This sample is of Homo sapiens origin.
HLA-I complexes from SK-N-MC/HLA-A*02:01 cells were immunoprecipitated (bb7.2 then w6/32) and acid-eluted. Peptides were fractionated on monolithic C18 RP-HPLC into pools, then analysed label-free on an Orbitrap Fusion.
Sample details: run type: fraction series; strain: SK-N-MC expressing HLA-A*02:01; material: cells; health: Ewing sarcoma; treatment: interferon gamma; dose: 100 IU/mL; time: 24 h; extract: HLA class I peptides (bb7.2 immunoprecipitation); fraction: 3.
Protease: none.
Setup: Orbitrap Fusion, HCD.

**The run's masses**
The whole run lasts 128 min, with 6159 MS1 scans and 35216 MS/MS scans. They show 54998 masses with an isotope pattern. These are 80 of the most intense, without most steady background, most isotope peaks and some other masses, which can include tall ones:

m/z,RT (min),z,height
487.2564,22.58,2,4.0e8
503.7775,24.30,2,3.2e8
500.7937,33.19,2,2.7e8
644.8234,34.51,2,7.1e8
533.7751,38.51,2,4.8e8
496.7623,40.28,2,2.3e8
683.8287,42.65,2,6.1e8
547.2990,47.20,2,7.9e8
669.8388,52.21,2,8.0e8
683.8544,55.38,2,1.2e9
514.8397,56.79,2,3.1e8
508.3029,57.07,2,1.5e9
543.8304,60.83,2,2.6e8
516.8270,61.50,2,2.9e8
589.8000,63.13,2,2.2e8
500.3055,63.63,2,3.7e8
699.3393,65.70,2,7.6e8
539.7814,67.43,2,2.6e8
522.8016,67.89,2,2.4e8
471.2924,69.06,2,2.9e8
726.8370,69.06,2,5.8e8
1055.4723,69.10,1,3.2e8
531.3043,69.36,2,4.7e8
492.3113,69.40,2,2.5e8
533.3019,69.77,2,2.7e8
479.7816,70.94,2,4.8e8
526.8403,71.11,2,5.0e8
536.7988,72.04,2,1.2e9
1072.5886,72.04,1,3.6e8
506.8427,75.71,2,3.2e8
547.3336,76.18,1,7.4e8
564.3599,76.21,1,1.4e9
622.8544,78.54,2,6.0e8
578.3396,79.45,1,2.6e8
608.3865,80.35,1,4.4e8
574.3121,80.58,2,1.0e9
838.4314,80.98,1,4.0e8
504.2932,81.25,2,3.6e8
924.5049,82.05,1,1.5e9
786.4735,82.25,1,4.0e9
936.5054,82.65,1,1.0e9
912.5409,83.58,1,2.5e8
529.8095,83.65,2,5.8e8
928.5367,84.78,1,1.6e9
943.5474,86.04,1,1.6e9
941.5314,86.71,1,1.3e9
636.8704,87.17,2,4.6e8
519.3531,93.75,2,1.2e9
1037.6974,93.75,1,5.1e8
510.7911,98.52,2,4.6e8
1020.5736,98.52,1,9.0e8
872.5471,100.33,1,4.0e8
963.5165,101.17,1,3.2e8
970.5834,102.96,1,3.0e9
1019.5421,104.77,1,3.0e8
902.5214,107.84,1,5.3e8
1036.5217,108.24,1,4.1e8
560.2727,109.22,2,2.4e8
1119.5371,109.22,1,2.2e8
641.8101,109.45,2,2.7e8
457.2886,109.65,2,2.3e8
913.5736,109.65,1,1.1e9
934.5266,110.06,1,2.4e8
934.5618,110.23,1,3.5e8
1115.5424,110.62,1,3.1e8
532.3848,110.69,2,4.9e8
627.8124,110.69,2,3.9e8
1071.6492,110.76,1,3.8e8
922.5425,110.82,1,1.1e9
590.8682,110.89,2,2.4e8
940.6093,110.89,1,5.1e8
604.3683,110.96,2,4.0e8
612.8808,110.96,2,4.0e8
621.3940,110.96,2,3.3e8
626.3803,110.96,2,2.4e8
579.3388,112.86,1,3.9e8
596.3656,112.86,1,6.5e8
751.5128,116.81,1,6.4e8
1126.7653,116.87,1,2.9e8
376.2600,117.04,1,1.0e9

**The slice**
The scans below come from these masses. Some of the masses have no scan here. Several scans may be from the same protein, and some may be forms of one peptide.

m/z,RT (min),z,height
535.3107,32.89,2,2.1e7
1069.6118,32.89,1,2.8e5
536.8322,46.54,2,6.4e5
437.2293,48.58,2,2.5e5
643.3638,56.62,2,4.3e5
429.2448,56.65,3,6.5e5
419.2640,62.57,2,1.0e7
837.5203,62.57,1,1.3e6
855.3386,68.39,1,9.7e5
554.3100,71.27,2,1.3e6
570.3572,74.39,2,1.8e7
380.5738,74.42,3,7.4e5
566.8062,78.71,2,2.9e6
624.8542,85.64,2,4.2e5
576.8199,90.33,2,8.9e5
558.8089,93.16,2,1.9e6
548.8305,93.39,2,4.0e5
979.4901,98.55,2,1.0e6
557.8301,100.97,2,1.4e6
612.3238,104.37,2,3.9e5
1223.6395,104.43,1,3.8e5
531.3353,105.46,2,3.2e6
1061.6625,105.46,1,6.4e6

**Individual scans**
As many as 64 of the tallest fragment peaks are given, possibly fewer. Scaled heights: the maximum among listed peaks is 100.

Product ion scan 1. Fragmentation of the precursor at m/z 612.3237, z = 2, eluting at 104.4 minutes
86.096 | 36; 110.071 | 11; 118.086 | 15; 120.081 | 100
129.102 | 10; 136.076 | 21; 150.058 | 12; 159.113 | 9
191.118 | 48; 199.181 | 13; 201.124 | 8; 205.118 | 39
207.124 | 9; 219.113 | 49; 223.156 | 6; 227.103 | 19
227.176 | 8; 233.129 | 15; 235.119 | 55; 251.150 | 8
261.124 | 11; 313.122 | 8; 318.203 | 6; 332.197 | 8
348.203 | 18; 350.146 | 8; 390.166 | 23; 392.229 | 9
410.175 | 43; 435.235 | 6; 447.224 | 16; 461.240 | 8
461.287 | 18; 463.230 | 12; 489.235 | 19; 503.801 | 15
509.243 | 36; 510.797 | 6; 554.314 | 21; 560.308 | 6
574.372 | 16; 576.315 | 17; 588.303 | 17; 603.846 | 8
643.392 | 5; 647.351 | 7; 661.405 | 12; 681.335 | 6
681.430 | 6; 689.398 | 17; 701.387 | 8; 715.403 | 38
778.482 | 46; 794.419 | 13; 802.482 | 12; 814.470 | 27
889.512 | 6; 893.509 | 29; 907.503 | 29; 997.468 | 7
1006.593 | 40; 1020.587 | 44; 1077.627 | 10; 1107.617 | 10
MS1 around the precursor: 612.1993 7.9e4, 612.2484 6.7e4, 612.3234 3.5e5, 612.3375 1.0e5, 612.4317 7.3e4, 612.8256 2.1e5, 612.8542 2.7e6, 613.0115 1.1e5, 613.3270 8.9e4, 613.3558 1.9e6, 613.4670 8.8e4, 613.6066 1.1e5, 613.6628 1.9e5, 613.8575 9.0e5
Matches:
1. LLPEYVVPYM, 99%
Protein: Sister chromatid cohesion protein PDS5 homolog A (PDS5A, Q29RF7)
Labelled peaks:
- y(1), 150.058
- y(2), 313.122
- y(3), 410.175
- y(4), 509.243
- y(8), 997.468
- b(2), 227.176
- b(6), 715.403
- b(7), 814.470
- b(8)-H2O, 893.509
- a(2), 199.181
- int. PEY, 390.166
- int. PEYV, 489.235
- int. PEYVV, 588.303
- imm. L/I, 86.096
- imm. Y, 136.076
Further peaks fit a co-eluting peptide: FAIDPHLLLSV, 2+, precursor 612.85. Ions: y(1) 118.086, y(2) 205.118, b(2) 219.113, y(3) 318.203, b(3) 332.197, b(4) 447.224, b(6) 681.335, y(6) 681.430, y(7) 778.482, b(7) 794.419, b(8) 907.503, y(9) 1006.593, b(9) 1020.587, y(10) 1077.627, b(10) 1107.617

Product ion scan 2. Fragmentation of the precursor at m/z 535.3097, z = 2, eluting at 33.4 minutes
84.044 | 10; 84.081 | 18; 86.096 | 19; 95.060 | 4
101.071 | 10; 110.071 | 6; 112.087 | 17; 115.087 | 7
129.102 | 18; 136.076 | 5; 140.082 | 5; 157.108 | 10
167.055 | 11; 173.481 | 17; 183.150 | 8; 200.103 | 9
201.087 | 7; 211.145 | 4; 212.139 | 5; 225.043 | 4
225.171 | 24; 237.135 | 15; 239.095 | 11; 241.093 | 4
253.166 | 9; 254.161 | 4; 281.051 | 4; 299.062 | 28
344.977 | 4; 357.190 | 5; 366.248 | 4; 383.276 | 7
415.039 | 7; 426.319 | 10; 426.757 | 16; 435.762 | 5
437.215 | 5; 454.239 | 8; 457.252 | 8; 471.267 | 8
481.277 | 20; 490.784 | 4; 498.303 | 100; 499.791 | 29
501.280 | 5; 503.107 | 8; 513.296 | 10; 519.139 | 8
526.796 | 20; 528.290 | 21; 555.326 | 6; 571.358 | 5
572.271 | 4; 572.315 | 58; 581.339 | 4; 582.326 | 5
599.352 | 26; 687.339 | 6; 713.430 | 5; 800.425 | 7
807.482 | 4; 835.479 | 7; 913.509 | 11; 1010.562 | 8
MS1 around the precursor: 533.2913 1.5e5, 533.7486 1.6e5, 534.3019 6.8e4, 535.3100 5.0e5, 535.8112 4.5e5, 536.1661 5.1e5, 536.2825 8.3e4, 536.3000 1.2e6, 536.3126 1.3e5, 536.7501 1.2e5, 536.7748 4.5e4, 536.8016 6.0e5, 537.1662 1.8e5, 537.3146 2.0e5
Matches:
1. RLLDTPRQA, 99%
Protein: Centrosomal protein of 76 kDa (CEP76, Q8TAP6)
Labelled peaks:
- y(4), 471.267
- y(5), 572.315
- y(6), 687.339
- y(7), 800.425
- y(8), 913.509
- b(3), 383.276
- b(4), 498.303
- b(5), 599.352
- b(7)++, 426.757
- b(8)++, 490.784
- y(2)-H2O, 200.103
- y(2)-NH3, 201.087
- y(3)-NH3, 357.190
- y(4)-NH3, 454.239
- b(2)-NH3, 253.166
- b(3)-NH3, 366.248
- b(4)-NH3, 481.277
- b(5)-H2O, 581.339
- b(5)-NH3, 582.326
- b(7)-NH3, 835.479
- a(5), 571.358
- parent-NH3++, 526.796
- int. PR, 254.161
- imm. Q-NH3, 84.044
- imm. L/I, 86.096
- imm. Q, 101.071
- imm. R-NH3, 112.087

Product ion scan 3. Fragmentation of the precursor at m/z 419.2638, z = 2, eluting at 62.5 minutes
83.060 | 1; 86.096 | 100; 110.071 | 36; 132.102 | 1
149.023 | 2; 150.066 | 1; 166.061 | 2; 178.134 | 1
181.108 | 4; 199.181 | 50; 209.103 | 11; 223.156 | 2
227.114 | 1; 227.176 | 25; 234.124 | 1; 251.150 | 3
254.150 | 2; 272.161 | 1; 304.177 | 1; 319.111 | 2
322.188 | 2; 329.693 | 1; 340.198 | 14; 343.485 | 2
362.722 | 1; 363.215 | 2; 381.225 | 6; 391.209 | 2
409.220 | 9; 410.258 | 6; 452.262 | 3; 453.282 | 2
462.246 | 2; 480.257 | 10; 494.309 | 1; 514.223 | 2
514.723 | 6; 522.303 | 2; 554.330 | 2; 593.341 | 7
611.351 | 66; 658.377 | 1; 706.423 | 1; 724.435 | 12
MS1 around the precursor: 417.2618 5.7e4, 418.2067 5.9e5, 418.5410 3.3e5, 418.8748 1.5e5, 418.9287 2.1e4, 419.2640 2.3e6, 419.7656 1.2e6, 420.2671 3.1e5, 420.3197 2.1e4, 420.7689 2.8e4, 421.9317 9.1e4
Matches:
1. LLGTIHAL, 85%
2. ILASLHAL, 15%
Protein: STEAP1 protein (STEAP1, Q9UHE8)
Labelled peaks for the leading candidate:
- y(1), 132.102
- y(3), 340.198
- y(4), 453.282
- y(5), 554.330
- y(6), 611.351
- y(7), 724.435
- y(7)++, 362.722
- b(2), 227.176
- b(7), 706.423
- y(3)-H2O, 322.188
- y(6)-H2O, 593.341
- a(2), 199.181
- parent-H2O++, 410.258
- int. HA-CO, 181.108
- int. HA, 209.103
- int. IH-CO, 223.156
- int. IH, 251.150
- int. LGT-H2O, 254.150
- int. LGT, 272.161
- int. GTIH, 409.220
- imm. L/I, 86.096
- imm. H, 110.071

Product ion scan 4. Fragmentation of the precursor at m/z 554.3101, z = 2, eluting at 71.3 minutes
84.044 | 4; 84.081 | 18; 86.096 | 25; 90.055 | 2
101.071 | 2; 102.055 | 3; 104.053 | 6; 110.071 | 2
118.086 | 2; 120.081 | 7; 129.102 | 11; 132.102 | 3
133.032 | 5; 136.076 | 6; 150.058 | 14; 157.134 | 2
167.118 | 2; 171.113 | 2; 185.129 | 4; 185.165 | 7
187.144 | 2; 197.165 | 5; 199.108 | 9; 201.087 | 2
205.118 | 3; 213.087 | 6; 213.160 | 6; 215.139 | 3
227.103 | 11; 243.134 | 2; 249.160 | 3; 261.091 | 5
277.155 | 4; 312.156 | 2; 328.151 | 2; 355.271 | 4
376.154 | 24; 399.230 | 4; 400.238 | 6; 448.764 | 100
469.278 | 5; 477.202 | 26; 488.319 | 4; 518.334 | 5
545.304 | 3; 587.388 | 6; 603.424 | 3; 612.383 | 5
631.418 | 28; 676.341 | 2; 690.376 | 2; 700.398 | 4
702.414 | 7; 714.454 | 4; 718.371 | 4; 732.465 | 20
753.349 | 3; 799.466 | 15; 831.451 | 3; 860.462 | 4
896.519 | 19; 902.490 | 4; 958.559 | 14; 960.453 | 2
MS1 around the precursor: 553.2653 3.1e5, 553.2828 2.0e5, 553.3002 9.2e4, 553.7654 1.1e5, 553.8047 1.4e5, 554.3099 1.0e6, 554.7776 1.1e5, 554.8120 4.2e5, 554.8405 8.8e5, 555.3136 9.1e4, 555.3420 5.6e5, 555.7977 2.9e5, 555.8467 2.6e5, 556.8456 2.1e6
Matches:
1. KILYITPEM, 99%
Protein: ATP-dependent DNA helicase Q5 (RECQL5, O94762)
Labelled peaks:
- y(1), 150.058
- y(3), 376.154
- y(4), 477.202
- y(6), 753.349
- b(3), 355.271
- b(4), 518.334
- b(5), 631.418
- b(6), 732.465
- b(8), 958.559
- y(2)-H2O, 261.091
- b(6)-H2O, 714.454
- a(5), 603.424
- parent-H2O++, 545.304
- int. TPE, 328.151
- imm. E-H2O, 84.044
- imm. K-NH3, 84.081
- imm. L/I, 86.096
- imm. E, 102.055
- imm. M, 104.053
- imm. Y, 136.076
Further peaks fit a co-eluting peptide: VLPPDVLTRV, 2+, precursor 554.84. Ions: y(1) 118.086, b(2) 213.160, y(4) 488.319, y(5) 587.388, y(6) 702.414, y(7) 799.466, y(8) 896.519

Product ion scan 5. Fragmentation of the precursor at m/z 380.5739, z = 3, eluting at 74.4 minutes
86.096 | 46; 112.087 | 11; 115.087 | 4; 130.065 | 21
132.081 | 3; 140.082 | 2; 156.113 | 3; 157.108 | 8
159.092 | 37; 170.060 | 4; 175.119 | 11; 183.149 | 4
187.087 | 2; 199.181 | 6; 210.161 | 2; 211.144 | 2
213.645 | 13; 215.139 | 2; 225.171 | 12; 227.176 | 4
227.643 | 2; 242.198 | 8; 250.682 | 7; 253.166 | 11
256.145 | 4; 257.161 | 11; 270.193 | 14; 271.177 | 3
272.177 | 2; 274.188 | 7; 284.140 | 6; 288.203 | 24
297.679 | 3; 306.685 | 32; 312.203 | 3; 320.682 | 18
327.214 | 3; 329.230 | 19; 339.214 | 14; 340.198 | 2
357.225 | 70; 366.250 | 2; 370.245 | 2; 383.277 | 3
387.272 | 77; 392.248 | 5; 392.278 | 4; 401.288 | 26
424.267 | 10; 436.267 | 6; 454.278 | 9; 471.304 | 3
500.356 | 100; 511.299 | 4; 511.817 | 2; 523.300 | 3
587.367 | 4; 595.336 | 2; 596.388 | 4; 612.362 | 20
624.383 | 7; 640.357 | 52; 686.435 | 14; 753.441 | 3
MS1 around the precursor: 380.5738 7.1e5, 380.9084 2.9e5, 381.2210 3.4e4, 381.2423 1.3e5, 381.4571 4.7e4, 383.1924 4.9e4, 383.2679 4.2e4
Matches:
1. RISPWLLRV, 99%
Protein: DNA-directed RNA polymerase II subunit RPB1 (POLR2A, P24928)
Labelled peaks:
- y(2), 274.188
- y(3), 387.272
- y(4), 500.356
- y(4)++, 250.682
- y(5), 686.435
- y(6)++, 392.248
- b(2), 270.193
- b(3), 357.225
- b(4), 454.278
- b(4)++, 227.643
- b(5), 640.357
- b(5)++, 320.682
- b(6), 753.441
- b(8)++, 511.817
- y(2)-NH3, 257.161
- y(3)-NH3, 370.245
- b(2)-NH3, 253.166
- b(3)-H2O, 339.214
- b(3)-NH3, 340.198
- b(4)-H2O, 436.267
- a(2), 242.198
- a(3), 329.230
- a(5), 612.362
- int. LL-CO, 199.181
- int. LL, 227.176
- int. PW-CO, 256.145
- int. PW, 284.140
- int. LLR, 383.277
- imm. L/I, 86.096
- imm. R-NH3, 112.087
- imm. W, 159.092

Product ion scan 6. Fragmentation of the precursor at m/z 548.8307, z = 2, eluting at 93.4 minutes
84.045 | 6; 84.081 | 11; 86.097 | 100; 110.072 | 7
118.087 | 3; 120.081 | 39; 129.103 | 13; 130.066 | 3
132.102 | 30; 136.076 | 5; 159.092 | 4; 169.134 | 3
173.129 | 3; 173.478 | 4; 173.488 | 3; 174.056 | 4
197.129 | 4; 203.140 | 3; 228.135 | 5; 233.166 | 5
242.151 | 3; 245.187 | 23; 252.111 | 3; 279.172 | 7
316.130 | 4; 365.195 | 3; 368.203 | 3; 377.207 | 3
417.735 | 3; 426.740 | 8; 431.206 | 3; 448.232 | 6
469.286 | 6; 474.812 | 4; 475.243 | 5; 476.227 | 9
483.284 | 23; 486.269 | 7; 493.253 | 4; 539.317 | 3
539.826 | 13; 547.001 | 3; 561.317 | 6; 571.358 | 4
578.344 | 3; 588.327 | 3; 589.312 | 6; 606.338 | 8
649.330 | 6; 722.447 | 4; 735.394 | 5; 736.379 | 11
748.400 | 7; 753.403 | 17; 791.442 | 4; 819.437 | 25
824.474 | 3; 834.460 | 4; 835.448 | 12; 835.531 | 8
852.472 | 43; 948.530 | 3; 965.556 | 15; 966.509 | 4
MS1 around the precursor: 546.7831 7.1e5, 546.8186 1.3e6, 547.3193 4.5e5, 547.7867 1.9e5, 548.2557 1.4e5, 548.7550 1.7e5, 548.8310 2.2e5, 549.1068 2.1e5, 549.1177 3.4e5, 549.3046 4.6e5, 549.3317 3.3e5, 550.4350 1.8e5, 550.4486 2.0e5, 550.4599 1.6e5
Matches:
1. QLNHLFVLI, 99%
Protein: Ubiquitin carboxyl-terminal hydrolase 24 (USP24, Q9UPU5)
Labelled peaks:
- y(1), 132.102
- y(2), 245.187
- b(2), 242.151
- b(4), 493.253
- b(5), 606.338
- b(6), 753.403
- b(6)++, 377.207
- b(7), 852.472
- b(7)++, 426.740
- b(8), 965.556
- b(8)++, 483.284
- b(4)-H2O, 475.243
- b(4)-NH3, 476.227
- b(5)-H2O, 588.327
- b(5)-NH3, 589.312
- b(6)-H2O, 735.394
- b(6)-NH3, 736.379
- b(6)-H2O++, 368.203
- b(7)-H2O, 834.460
- b(7)-NH3, 835.448
- b(7)-H2O++, 417.735
- b(8)-NH3, 948.530
- a(5), 578.344
- parent-H2O++, 539.826
- int. LN, 228.135
- int. NH, 252.111
- int. LNH, 365.195
- imm. Q-NH3, 84.045
- imm. L/I, 86.097
- imm. H, 110.072
- imm. F, 120.081

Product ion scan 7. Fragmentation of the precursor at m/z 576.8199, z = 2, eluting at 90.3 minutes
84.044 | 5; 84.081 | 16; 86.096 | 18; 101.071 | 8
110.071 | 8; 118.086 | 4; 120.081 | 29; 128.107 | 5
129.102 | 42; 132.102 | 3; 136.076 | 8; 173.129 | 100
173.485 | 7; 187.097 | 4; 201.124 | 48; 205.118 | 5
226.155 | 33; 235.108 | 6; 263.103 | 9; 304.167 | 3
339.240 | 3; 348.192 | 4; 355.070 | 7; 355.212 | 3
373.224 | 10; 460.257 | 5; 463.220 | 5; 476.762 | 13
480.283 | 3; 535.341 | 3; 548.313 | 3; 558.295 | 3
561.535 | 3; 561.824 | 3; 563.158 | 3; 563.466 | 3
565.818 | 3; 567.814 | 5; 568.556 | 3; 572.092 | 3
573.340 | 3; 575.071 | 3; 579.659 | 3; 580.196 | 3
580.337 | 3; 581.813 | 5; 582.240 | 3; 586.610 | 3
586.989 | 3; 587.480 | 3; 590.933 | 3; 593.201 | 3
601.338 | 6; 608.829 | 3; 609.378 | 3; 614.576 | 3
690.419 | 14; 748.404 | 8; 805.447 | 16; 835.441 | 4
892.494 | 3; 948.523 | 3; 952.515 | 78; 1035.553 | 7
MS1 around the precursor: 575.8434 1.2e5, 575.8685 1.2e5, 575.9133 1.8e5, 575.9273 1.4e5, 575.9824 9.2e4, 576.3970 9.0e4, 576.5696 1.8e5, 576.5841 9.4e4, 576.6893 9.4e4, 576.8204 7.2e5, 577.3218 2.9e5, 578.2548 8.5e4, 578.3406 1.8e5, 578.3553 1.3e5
Matches:
1. TVFDLPKFSV, 99%
Protein: Fidgetin-like protein 1 (FIGNL1, Q6PIW4)
Labelled peaks:
- y(1), 118.086
- y(2), 205.118
- y(4), 480.283
- y(6), 690.419
- y(7), 805.447
- y(8), 952.515
- y(8)++, 476.762
- b(2), 201.124
- b(3), 348.192
- b(4), 463.220
- b(8), 948.523
- b(9), 1035.553
- b(5)-H2O, 558.295
- a(2), 173.129
- parent-H2O++, 567.814
- int. PK, 226.155
- int. FS, 235.108
- int. FD, 263.103
- int. LPK, 339.240
- int. PKF, 373.224
- int. PKFS, 460.257
- imm. K-NH3, 84.081
- imm. L/I, 86.096
- imm. F, 120.081

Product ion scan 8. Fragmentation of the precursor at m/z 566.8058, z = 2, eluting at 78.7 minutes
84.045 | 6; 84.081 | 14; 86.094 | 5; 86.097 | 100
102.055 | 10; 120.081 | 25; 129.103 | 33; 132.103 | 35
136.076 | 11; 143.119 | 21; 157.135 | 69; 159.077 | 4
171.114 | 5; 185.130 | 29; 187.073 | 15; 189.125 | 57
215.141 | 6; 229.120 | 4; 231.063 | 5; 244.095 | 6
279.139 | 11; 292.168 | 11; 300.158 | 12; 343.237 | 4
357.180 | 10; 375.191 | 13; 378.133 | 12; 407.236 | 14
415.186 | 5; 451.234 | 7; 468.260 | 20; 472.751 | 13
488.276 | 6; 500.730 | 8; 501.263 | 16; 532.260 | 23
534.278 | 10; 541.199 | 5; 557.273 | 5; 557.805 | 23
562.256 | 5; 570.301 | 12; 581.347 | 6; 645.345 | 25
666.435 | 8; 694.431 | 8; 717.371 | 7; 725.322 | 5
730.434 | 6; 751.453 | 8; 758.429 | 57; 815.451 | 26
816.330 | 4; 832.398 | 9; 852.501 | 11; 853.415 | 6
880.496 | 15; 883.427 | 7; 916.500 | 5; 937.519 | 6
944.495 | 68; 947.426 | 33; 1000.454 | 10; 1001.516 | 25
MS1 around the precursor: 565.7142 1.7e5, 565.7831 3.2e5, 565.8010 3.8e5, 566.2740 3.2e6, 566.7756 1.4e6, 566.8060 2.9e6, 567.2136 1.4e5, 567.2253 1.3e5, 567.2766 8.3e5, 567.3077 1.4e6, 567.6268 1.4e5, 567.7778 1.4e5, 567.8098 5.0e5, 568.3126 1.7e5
Matches:
1. RLM(+15.99)DLLGEGL, 99%
Protein: Arginine--tRNA ligase, cytoplasmic (RARS1, P54136)
Labelled peaks:
- y(1), 132.103
- y(2), 189.125
- y(4), 375.191
- y(5), 488.276
- b(4), 532.260
- b(5), 645.345
- b(6), 758.429
- b(7), 815.451
- b(8), 944.495
- b(8)++, 472.751
- b(9), 1001.516
- b(9)++, 501.263
- y(2)-H2O, 171.114
- y(3)-H2O, 300.158
- y(4)-H2O, 357.180
- b(4)-CH4SO, 468.260
- b(5)-CH4SO, 581.347
- b(6)-CH4SO, 694.431
- b(7)-CH4SO, 751.453
- b(8)-CH4SO, 880.496
- b(9)-CH4SO, 937.519
- a(6), 730.434
- a(8), 916.500
- parent-H2O++, 557.805
- int. GE-CO, 159.077
- int. GE, 187.073
- int. DL, 229.120
- int. GEG, 244.095
- imm. E-H2O, 84.045
- imm. L/I, 86.097
- imm. E, 102.055
Further peaks fit a co-eluting peptide: ALDDFYKM(+15.99)L, 2+, precursor 566.27. Ions: b(2) 185.130, y(2) 279.139, y(3) 407.236, b(4) 415.186, b(5) 562.256, y(4) 570.301, y(5) 717.371, b(6) 725.322, y(6) 832.398, b(7) 853.415, y(7) 947.426, b(8) 1000.454

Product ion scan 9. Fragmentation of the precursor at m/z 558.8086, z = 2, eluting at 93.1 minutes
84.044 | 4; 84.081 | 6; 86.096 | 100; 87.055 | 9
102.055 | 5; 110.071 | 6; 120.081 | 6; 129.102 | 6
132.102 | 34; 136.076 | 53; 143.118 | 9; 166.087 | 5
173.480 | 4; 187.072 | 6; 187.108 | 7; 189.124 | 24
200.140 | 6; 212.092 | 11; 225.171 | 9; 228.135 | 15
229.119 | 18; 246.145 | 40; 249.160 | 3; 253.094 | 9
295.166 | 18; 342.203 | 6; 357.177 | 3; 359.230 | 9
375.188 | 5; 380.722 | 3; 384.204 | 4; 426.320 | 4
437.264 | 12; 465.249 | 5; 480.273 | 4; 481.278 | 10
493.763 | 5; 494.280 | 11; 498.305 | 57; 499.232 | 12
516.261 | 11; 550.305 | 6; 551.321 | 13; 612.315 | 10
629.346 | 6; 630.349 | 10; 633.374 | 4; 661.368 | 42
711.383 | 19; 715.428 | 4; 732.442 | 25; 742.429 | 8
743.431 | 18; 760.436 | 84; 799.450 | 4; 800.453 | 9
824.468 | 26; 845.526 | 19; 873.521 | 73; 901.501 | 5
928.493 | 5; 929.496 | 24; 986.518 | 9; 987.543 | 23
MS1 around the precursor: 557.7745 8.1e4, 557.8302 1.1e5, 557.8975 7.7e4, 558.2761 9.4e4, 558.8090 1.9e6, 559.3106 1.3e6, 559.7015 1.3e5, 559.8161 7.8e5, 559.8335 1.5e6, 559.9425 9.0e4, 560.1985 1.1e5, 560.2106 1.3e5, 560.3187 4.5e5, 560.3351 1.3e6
Against scan 8, the neutral mass is about 15.99 Da lighter. Recurring here: scan 8's y(1), y(2) and y(4). Moved by the same mass: scan 8's b(4) to 516.261, b(5) to 629.346, b(6) to 742.429, b(7) to 799.450, b(8) to 928.493.
Matches:
1. RLMDLLGEGL, 99%
Protein: Arginine--tRNA ligase, cytoplasmic (RARS1, P54136)
Labelled peaks:
- y(1), 132.102
- y(2), 189.124
- y(4), 375.188
- b(4), 516.261
- b(5), 629.346
- b(6), 742.429
- b(7), 799.450
- b(8), 928.493
- y(4)-H2O, 357.177
- b(3)-NH3, 384.204
- b(4)-NH3, 499.232
- b(5)-NH3, 612.315
- int. DLL, 342.203
- imm. E-H2O, 84.044
- imm. L/I, 86.096
- imm. E, 102.055

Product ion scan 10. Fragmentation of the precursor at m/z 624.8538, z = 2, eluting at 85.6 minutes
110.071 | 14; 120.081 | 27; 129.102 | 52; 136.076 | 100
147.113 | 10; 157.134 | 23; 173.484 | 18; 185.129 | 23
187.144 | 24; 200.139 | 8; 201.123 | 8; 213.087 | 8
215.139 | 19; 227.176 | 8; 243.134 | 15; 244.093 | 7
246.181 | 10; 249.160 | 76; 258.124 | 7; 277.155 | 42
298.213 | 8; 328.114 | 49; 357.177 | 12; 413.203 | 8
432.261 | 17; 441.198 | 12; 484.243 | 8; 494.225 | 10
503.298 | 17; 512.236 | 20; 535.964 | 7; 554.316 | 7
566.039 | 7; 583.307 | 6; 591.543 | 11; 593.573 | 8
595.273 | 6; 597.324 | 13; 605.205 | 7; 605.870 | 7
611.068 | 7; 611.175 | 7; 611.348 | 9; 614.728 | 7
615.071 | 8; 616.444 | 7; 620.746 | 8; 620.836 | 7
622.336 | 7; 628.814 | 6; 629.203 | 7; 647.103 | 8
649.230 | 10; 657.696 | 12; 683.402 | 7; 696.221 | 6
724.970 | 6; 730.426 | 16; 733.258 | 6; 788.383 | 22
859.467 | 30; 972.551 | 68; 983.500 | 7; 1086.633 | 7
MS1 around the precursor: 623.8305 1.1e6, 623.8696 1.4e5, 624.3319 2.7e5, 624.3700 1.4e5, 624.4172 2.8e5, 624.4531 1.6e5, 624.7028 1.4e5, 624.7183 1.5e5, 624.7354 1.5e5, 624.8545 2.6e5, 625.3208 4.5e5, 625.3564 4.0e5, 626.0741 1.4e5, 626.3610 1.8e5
Matches:
1. YLLENLAWVK, 60%
2. YLLENIAWVK, 40%
Protein: Sister chromatid cohesion protein PDS5 homolog A (PDS5A, Q29RF7) (or a close relative)
Labelled peaks for the leading candidate:
- y(1), 147.113
- y(2), 246.181
- y(3), 432.261
- y(4), 503.298
- y(6), 730.426
- y(7), 859.467
- y(8), 972.551
- b(2), 277.155
- y(1)-H2O, 129.102
- a(2), 249.160
- int. LEN, 357.177
- imm. Y, 136.076

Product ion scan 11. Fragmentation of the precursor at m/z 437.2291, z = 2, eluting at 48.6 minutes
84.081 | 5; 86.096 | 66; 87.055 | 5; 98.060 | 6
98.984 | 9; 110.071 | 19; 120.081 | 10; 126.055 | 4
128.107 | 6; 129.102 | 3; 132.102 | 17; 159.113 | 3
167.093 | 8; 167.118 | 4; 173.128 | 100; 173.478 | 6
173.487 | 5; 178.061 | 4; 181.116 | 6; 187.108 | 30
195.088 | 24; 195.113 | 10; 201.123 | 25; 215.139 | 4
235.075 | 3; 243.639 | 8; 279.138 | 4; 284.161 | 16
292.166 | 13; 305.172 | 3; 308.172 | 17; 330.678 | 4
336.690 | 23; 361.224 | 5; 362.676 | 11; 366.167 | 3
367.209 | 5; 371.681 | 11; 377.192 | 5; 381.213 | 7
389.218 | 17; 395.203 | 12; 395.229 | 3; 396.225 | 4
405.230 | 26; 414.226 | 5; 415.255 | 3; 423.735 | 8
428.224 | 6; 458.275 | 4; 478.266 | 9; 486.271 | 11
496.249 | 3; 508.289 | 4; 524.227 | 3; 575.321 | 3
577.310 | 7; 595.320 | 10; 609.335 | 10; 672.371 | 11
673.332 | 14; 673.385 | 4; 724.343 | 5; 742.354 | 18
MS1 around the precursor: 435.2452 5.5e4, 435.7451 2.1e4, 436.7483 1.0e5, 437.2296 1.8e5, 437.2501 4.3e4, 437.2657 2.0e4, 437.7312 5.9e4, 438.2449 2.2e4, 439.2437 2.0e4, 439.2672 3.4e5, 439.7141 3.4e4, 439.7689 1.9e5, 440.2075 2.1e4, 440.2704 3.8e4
Matches:
1. SLGHISM(+15.99)L, 99%
Protein: Sister chromatid cohesion protein PDS5 homolog A (PDS5A, Q29RF7)
Labelled peaks:
- y(1), 132.102
- y(2), 279.138
- y(3), 366.167
- y(6), 673.332
- b(2), 201.123
- b(4), 395.203
- b(5), 508.289
- b(6), 595.320
- b(7), 742.354
- b(7)++, 371.681
- y(2)-CH4SO, 215.139
- y(4)-CH4SO, 415.255
- y(6)-CH4SO, 609.335
- b(4)-H2O, 377.192
- b(6)-H2O, 577.310
- b(7)-H2O, 724.343
- b(7)-H2O++, 362.676
- a(2), 173.128
- a(4), 367.209
- parent-CH4SO++, 405.230
- parent-H2O++, 428.224
- int. GH-CO, 167.093
- int. GH, 195.088
- int. SM(+15.99), 235.075
- int. LGH, 308.172
- imm. L/I, 86.096
- imm. H, 110.071

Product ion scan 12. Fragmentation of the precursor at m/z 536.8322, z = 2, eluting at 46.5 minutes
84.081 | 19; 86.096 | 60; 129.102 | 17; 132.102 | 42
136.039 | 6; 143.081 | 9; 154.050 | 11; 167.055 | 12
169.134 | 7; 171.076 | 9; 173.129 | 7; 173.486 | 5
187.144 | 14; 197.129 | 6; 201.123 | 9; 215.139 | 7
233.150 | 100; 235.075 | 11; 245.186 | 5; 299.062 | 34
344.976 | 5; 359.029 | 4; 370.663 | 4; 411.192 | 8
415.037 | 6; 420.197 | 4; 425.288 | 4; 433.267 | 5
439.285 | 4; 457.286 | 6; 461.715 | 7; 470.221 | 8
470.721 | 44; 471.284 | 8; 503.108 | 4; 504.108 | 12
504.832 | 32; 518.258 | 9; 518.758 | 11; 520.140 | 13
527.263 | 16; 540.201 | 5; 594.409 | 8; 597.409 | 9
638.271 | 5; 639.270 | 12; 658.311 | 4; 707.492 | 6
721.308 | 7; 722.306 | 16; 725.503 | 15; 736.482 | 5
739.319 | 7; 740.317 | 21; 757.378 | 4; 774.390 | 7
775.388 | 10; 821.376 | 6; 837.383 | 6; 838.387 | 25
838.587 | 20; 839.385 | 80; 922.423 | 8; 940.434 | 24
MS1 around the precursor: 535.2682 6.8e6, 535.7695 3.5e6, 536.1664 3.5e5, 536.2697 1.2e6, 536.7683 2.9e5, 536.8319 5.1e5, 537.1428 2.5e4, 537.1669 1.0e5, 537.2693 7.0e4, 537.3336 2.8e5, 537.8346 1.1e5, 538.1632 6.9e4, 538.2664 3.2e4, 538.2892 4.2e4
Matches:
1. SM(+15.99)LKRPVLL, 99%
Protein: STEAP1 protein (STEAP1, Q9UHE8)
Labelled peaks:
- y(1), 132.102
- y(2), 245.186
- y(5), 597.409
- y(6), 725.503
- y(7), 838.587
- b(2), 235.075
- b(8)++, 471.284
- b(2)-CH4SO, 171.076
- parent-CH4SO++, 504.832
- imm. K-NH3, 84.081
- imm. L/I, 86.096

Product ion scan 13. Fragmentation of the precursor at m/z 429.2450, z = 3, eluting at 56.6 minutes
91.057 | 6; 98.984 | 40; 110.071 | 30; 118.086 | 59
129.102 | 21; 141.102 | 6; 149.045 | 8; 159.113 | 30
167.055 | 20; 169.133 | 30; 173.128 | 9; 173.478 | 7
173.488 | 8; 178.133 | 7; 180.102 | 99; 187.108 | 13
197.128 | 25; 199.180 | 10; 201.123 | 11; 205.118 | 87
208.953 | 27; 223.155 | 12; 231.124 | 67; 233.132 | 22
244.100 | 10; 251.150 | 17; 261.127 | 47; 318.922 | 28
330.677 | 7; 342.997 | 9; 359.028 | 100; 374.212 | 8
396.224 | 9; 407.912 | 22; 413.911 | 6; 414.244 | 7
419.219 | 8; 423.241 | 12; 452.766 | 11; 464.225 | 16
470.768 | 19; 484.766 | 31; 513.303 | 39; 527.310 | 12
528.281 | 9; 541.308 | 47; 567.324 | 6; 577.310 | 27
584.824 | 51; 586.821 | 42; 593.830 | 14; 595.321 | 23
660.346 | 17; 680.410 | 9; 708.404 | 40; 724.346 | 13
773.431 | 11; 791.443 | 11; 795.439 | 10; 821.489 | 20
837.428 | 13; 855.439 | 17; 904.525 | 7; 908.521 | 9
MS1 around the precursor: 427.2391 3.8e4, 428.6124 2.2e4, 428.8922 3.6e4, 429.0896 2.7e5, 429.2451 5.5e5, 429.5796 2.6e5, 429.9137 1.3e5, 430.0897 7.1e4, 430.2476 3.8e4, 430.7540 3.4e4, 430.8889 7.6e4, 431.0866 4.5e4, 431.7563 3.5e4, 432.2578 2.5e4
Matches:
1. IM(+15.99)LSEKHLISV, 99%
Protein: SH3KBP1-binding protein 1 (SHKBP1, Q8TBC3)
Labelled peaks:
- y(1), 118.086
- y(2), 205.118
- y(9)++, 513.303
- y(10)++, 586.821
- b(2), 261.127
- b(3), 374.212
- b(7), 855.439
- b(8)++, 484.766
- b(9)++, 541.308
- b(10)++, 584.824
- y(2)-H2O, 187.108
- b(2)-CH4SO, 197.128
- b(7)-CH4SO, 791.443
- b(7)-H2O, 837.428
- b(7)-H2O++, 419.219
- b(8)-CH4SO, 904.525
- a(2), 233.132
- parent-CH4SO+++, 407.912
- parent-H2O+++, 423.241
- imm. H, 110.071

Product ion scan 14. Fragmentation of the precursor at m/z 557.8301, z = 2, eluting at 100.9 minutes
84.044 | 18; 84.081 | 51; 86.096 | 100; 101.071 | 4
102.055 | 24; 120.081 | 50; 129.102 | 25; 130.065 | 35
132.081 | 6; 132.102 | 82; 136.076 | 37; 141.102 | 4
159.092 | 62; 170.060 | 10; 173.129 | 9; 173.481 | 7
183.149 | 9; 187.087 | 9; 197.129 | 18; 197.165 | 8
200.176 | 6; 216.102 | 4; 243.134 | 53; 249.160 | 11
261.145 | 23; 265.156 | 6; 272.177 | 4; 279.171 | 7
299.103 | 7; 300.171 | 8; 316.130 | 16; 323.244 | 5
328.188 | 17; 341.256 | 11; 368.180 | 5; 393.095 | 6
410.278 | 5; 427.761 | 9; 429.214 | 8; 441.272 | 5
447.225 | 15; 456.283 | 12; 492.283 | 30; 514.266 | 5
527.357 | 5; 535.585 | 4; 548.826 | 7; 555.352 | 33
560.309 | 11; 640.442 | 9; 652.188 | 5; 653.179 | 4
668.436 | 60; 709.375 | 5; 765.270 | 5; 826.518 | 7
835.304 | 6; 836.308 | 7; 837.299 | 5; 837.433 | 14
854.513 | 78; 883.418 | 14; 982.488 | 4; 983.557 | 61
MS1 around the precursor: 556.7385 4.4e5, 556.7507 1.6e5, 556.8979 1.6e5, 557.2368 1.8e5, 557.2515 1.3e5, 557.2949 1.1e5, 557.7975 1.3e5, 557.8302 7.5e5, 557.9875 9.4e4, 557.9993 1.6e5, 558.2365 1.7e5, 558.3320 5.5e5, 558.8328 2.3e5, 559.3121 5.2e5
Matches:
1. KVLDVLWEL, 99%
Protein: Ubiquitin carboxyl-terminal hydrolase 24 (USP24, Q9UPU5)
Labelled peaks:
- y(1), 132.102
- y(2), 261.145
- y(3), 447.225
- y(4), 560.309
- b(3), 341.256
- b(4), 456.283
- b(5), 555.352
- b(6), 668.436
- b(7), 854.513
- b(7)++, 427.761
- b(8), 983.557
- b(8)++, 492.283
- y(2)-H2O, 243.134
- y(3)-H2O, 429.214
- b(3)-H2O, 323.244
- a(2), 200.176
- a(5), 527.357
- a(6), 640.442
- a(7), 826.518
- parent-H2O++, 548.826
- int. LW-CO, 272.177
- int. LW, 300.171
- int. WE, 316.130
- int. VLD, 328.188
- int. LDVL, 441.272
- int. DVLW, 514.266
- imm. E-H2O, 84.044
- imm. K-NH3, 84.081
- imm. L/I, 86.096
- imm. E, 102.055
- imm. W, 159.092

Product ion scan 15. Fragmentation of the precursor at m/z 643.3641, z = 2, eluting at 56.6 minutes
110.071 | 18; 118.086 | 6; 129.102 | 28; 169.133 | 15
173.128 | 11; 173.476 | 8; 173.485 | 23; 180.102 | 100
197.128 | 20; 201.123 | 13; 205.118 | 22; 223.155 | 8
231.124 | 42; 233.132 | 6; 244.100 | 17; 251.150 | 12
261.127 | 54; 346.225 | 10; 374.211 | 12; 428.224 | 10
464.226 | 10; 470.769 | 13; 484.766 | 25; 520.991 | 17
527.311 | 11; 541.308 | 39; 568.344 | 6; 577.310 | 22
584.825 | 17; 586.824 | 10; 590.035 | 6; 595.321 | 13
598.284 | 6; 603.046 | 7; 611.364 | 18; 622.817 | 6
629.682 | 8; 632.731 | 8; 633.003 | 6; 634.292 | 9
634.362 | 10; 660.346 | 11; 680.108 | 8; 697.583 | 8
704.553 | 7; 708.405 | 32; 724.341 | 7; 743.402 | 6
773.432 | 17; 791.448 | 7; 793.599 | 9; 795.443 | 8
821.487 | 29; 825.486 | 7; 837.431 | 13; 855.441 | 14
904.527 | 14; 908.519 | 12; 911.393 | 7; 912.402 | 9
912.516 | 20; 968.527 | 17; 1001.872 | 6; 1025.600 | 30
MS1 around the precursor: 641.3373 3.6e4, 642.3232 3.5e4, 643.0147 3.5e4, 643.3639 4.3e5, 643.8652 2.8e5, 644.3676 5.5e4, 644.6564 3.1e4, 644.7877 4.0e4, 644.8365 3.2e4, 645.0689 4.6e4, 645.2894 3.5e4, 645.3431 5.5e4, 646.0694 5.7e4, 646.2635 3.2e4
The same neutral mass as scan 13, at another charge and at about the same time. Shared peaks include scan 13's b(3), b(7), b(8)++, b(9)++, b(10)++, y(1), y(2) and y(10)++.
Matches:
1. IM(+15.99)LSEKHLISV, 99%
Protein: SH3KBP1-binding protein 1 (SHKBP1, Q8TBC3)
Labelled peaks:
- y(1), 118.086
- y(2), 205.118
- y(5), 568.344
- y(7), 825.486
- y(8), 912.516
- y(9), 1025.600
- y(10)++, 586.824
- b(2), 261.127
- b(3), 374.211
- b(7), 855.441
- b(7)++, 428.224
- b(8), 968.527
- b(8)++, 484.766
- b(9)++, 541.308
- b(10)++, 584.825
- b(2)-CH4SO, 197.128
- b(7)-H2O, 837.431
- b(8)-CH4SO, 904.527
- a(2), 233.132
- parent-CH4SO++, 611.364
- parent-H2O++, 634.362
- imm. H, 110.071

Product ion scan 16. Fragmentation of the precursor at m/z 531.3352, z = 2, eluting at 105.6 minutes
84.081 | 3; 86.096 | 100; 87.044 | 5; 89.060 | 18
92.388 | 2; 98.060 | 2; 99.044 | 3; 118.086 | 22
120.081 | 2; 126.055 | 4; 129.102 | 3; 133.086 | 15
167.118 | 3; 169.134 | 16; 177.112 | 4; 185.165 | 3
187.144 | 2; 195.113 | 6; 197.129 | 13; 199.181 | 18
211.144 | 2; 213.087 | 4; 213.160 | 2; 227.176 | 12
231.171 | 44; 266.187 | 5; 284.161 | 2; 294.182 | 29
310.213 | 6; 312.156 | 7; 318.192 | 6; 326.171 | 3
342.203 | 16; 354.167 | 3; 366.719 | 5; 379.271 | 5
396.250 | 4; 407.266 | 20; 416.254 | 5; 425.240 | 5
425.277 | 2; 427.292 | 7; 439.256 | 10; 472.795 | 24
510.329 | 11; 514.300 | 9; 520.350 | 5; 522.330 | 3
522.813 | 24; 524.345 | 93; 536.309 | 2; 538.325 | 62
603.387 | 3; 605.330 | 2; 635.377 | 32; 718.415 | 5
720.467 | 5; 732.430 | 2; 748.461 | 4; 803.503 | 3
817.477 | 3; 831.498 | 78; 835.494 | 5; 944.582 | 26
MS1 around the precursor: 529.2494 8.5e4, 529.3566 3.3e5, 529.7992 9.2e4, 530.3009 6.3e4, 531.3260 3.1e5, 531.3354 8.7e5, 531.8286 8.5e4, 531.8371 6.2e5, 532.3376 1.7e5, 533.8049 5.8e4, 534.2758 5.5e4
Matches:
1. LLDPVPPVLV, 99%
Protein: Serine/threonine-protein kinase SIK2 (SIK2, Q9H0K1)
Labelled peaks:
- y(1), 118.086
- y(2), 231.171
- y(4), 427.292
- y(5), 524.345
- y(7), 720.467
- y(8), 835.494
- b(2), 227.176
- b(3), 342.203
- b(4), 439.256
- b(5), 538.325
- b(6), 635.377
- b(7), 732.430
- b(8), 831.498
- b(9), 944.582
- y(2)-H2O, 213.160
- y(8)-H2O, 817.477
- a(2), 199.181
- a(5), 510.329
- a(8), 803.503
- parent-H2O++, 522.330
- int. PP-CO, 167.118
- int. PV-CO, 169.134
- int. PP, 195.113
- int. PV, 197.129
- int. DP, 213.087
- int. PVP, 294.182
- int. PVL, 310.213
- int. DPV, 312.156
- int. LDP, 326.171
- int. PPVL, 407.266
- int. LDPV, 425.240
- int. PVPPVL, 603.387
- imm. L/I, 86.096

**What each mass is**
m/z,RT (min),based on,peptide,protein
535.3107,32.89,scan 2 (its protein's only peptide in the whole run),RLLDTPRQA,CEP76 (rests on one peptide)
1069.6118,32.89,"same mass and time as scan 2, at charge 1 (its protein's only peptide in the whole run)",RLLDTPRQA,CEP76 (rests on one peptide)
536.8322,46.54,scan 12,SM(+15.99)LKRPVLL,STEAP1
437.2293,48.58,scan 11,SLGHISM(+15.99)L,PDS5A
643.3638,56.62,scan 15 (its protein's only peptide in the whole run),IM(+15.99)LSEKHLISV,SHKBP1 (rests on one peptide)
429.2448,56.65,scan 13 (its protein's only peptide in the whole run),IM(+15.99)LSEKHLISV,SHKBP1 (rests on one peptide)
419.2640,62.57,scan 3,LLGTIHAL,STEAP1
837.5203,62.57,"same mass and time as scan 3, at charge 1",LLGTIHAL,STEAP1
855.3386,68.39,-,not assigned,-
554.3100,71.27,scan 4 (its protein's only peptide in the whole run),KILYITPEM,RECQL5 (rests on one peptide)
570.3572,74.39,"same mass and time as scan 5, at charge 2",RISPWLLRV,POLR2A
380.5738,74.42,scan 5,RISPWLLRV,POLR2A
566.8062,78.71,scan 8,RLM(+15.99)DLLGEGL,RARS1
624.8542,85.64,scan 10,YLLENLAWVK (I or L uncertain),PDS5A (or a close relative)
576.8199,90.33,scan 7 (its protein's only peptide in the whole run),TVFDLPKFSV,FIGNL1 (rests on one peptide)
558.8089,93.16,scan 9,RLMDLLGEGL,RARS1
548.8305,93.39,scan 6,QLNHLFVLI,USP24
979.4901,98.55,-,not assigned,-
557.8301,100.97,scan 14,KVLDVLWEL,USP24
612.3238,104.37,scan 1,LLPEYVVPYM,PDS5A
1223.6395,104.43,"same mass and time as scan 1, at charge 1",LLPEYVVPYM,PDS5A
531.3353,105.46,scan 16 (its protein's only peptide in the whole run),LLDPVPPVLV,SIK2 (rests on one peptide)
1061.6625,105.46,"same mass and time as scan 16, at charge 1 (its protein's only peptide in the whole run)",LLDPVPPVLV,SIK2 (rests on one peptide)

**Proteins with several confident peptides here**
- Scans 1, 10 and 11: 3 peptides of Sister chromatid cohesion protein PDS5 homolog A (PDS5A, Q29RF7). These scans cover residues 140-149, 779-786 and 996-1005 of its 1337 residues. 1 of the peptides could also come from a close relative.
- Scans 3 and 12: 2 peptides of STEAP1 protein (STEAP1, Q9UHE8). These scans cover residues 36-44 and 263-270 of its 339 residues.
- Scans 6 and 14: 2 peptides of Ubiquitin carboxyl-terminal hydrolase 24 (USP24, Q9UPU5). These scans cover residues 508-516 and 550-558 of its 2620 residues.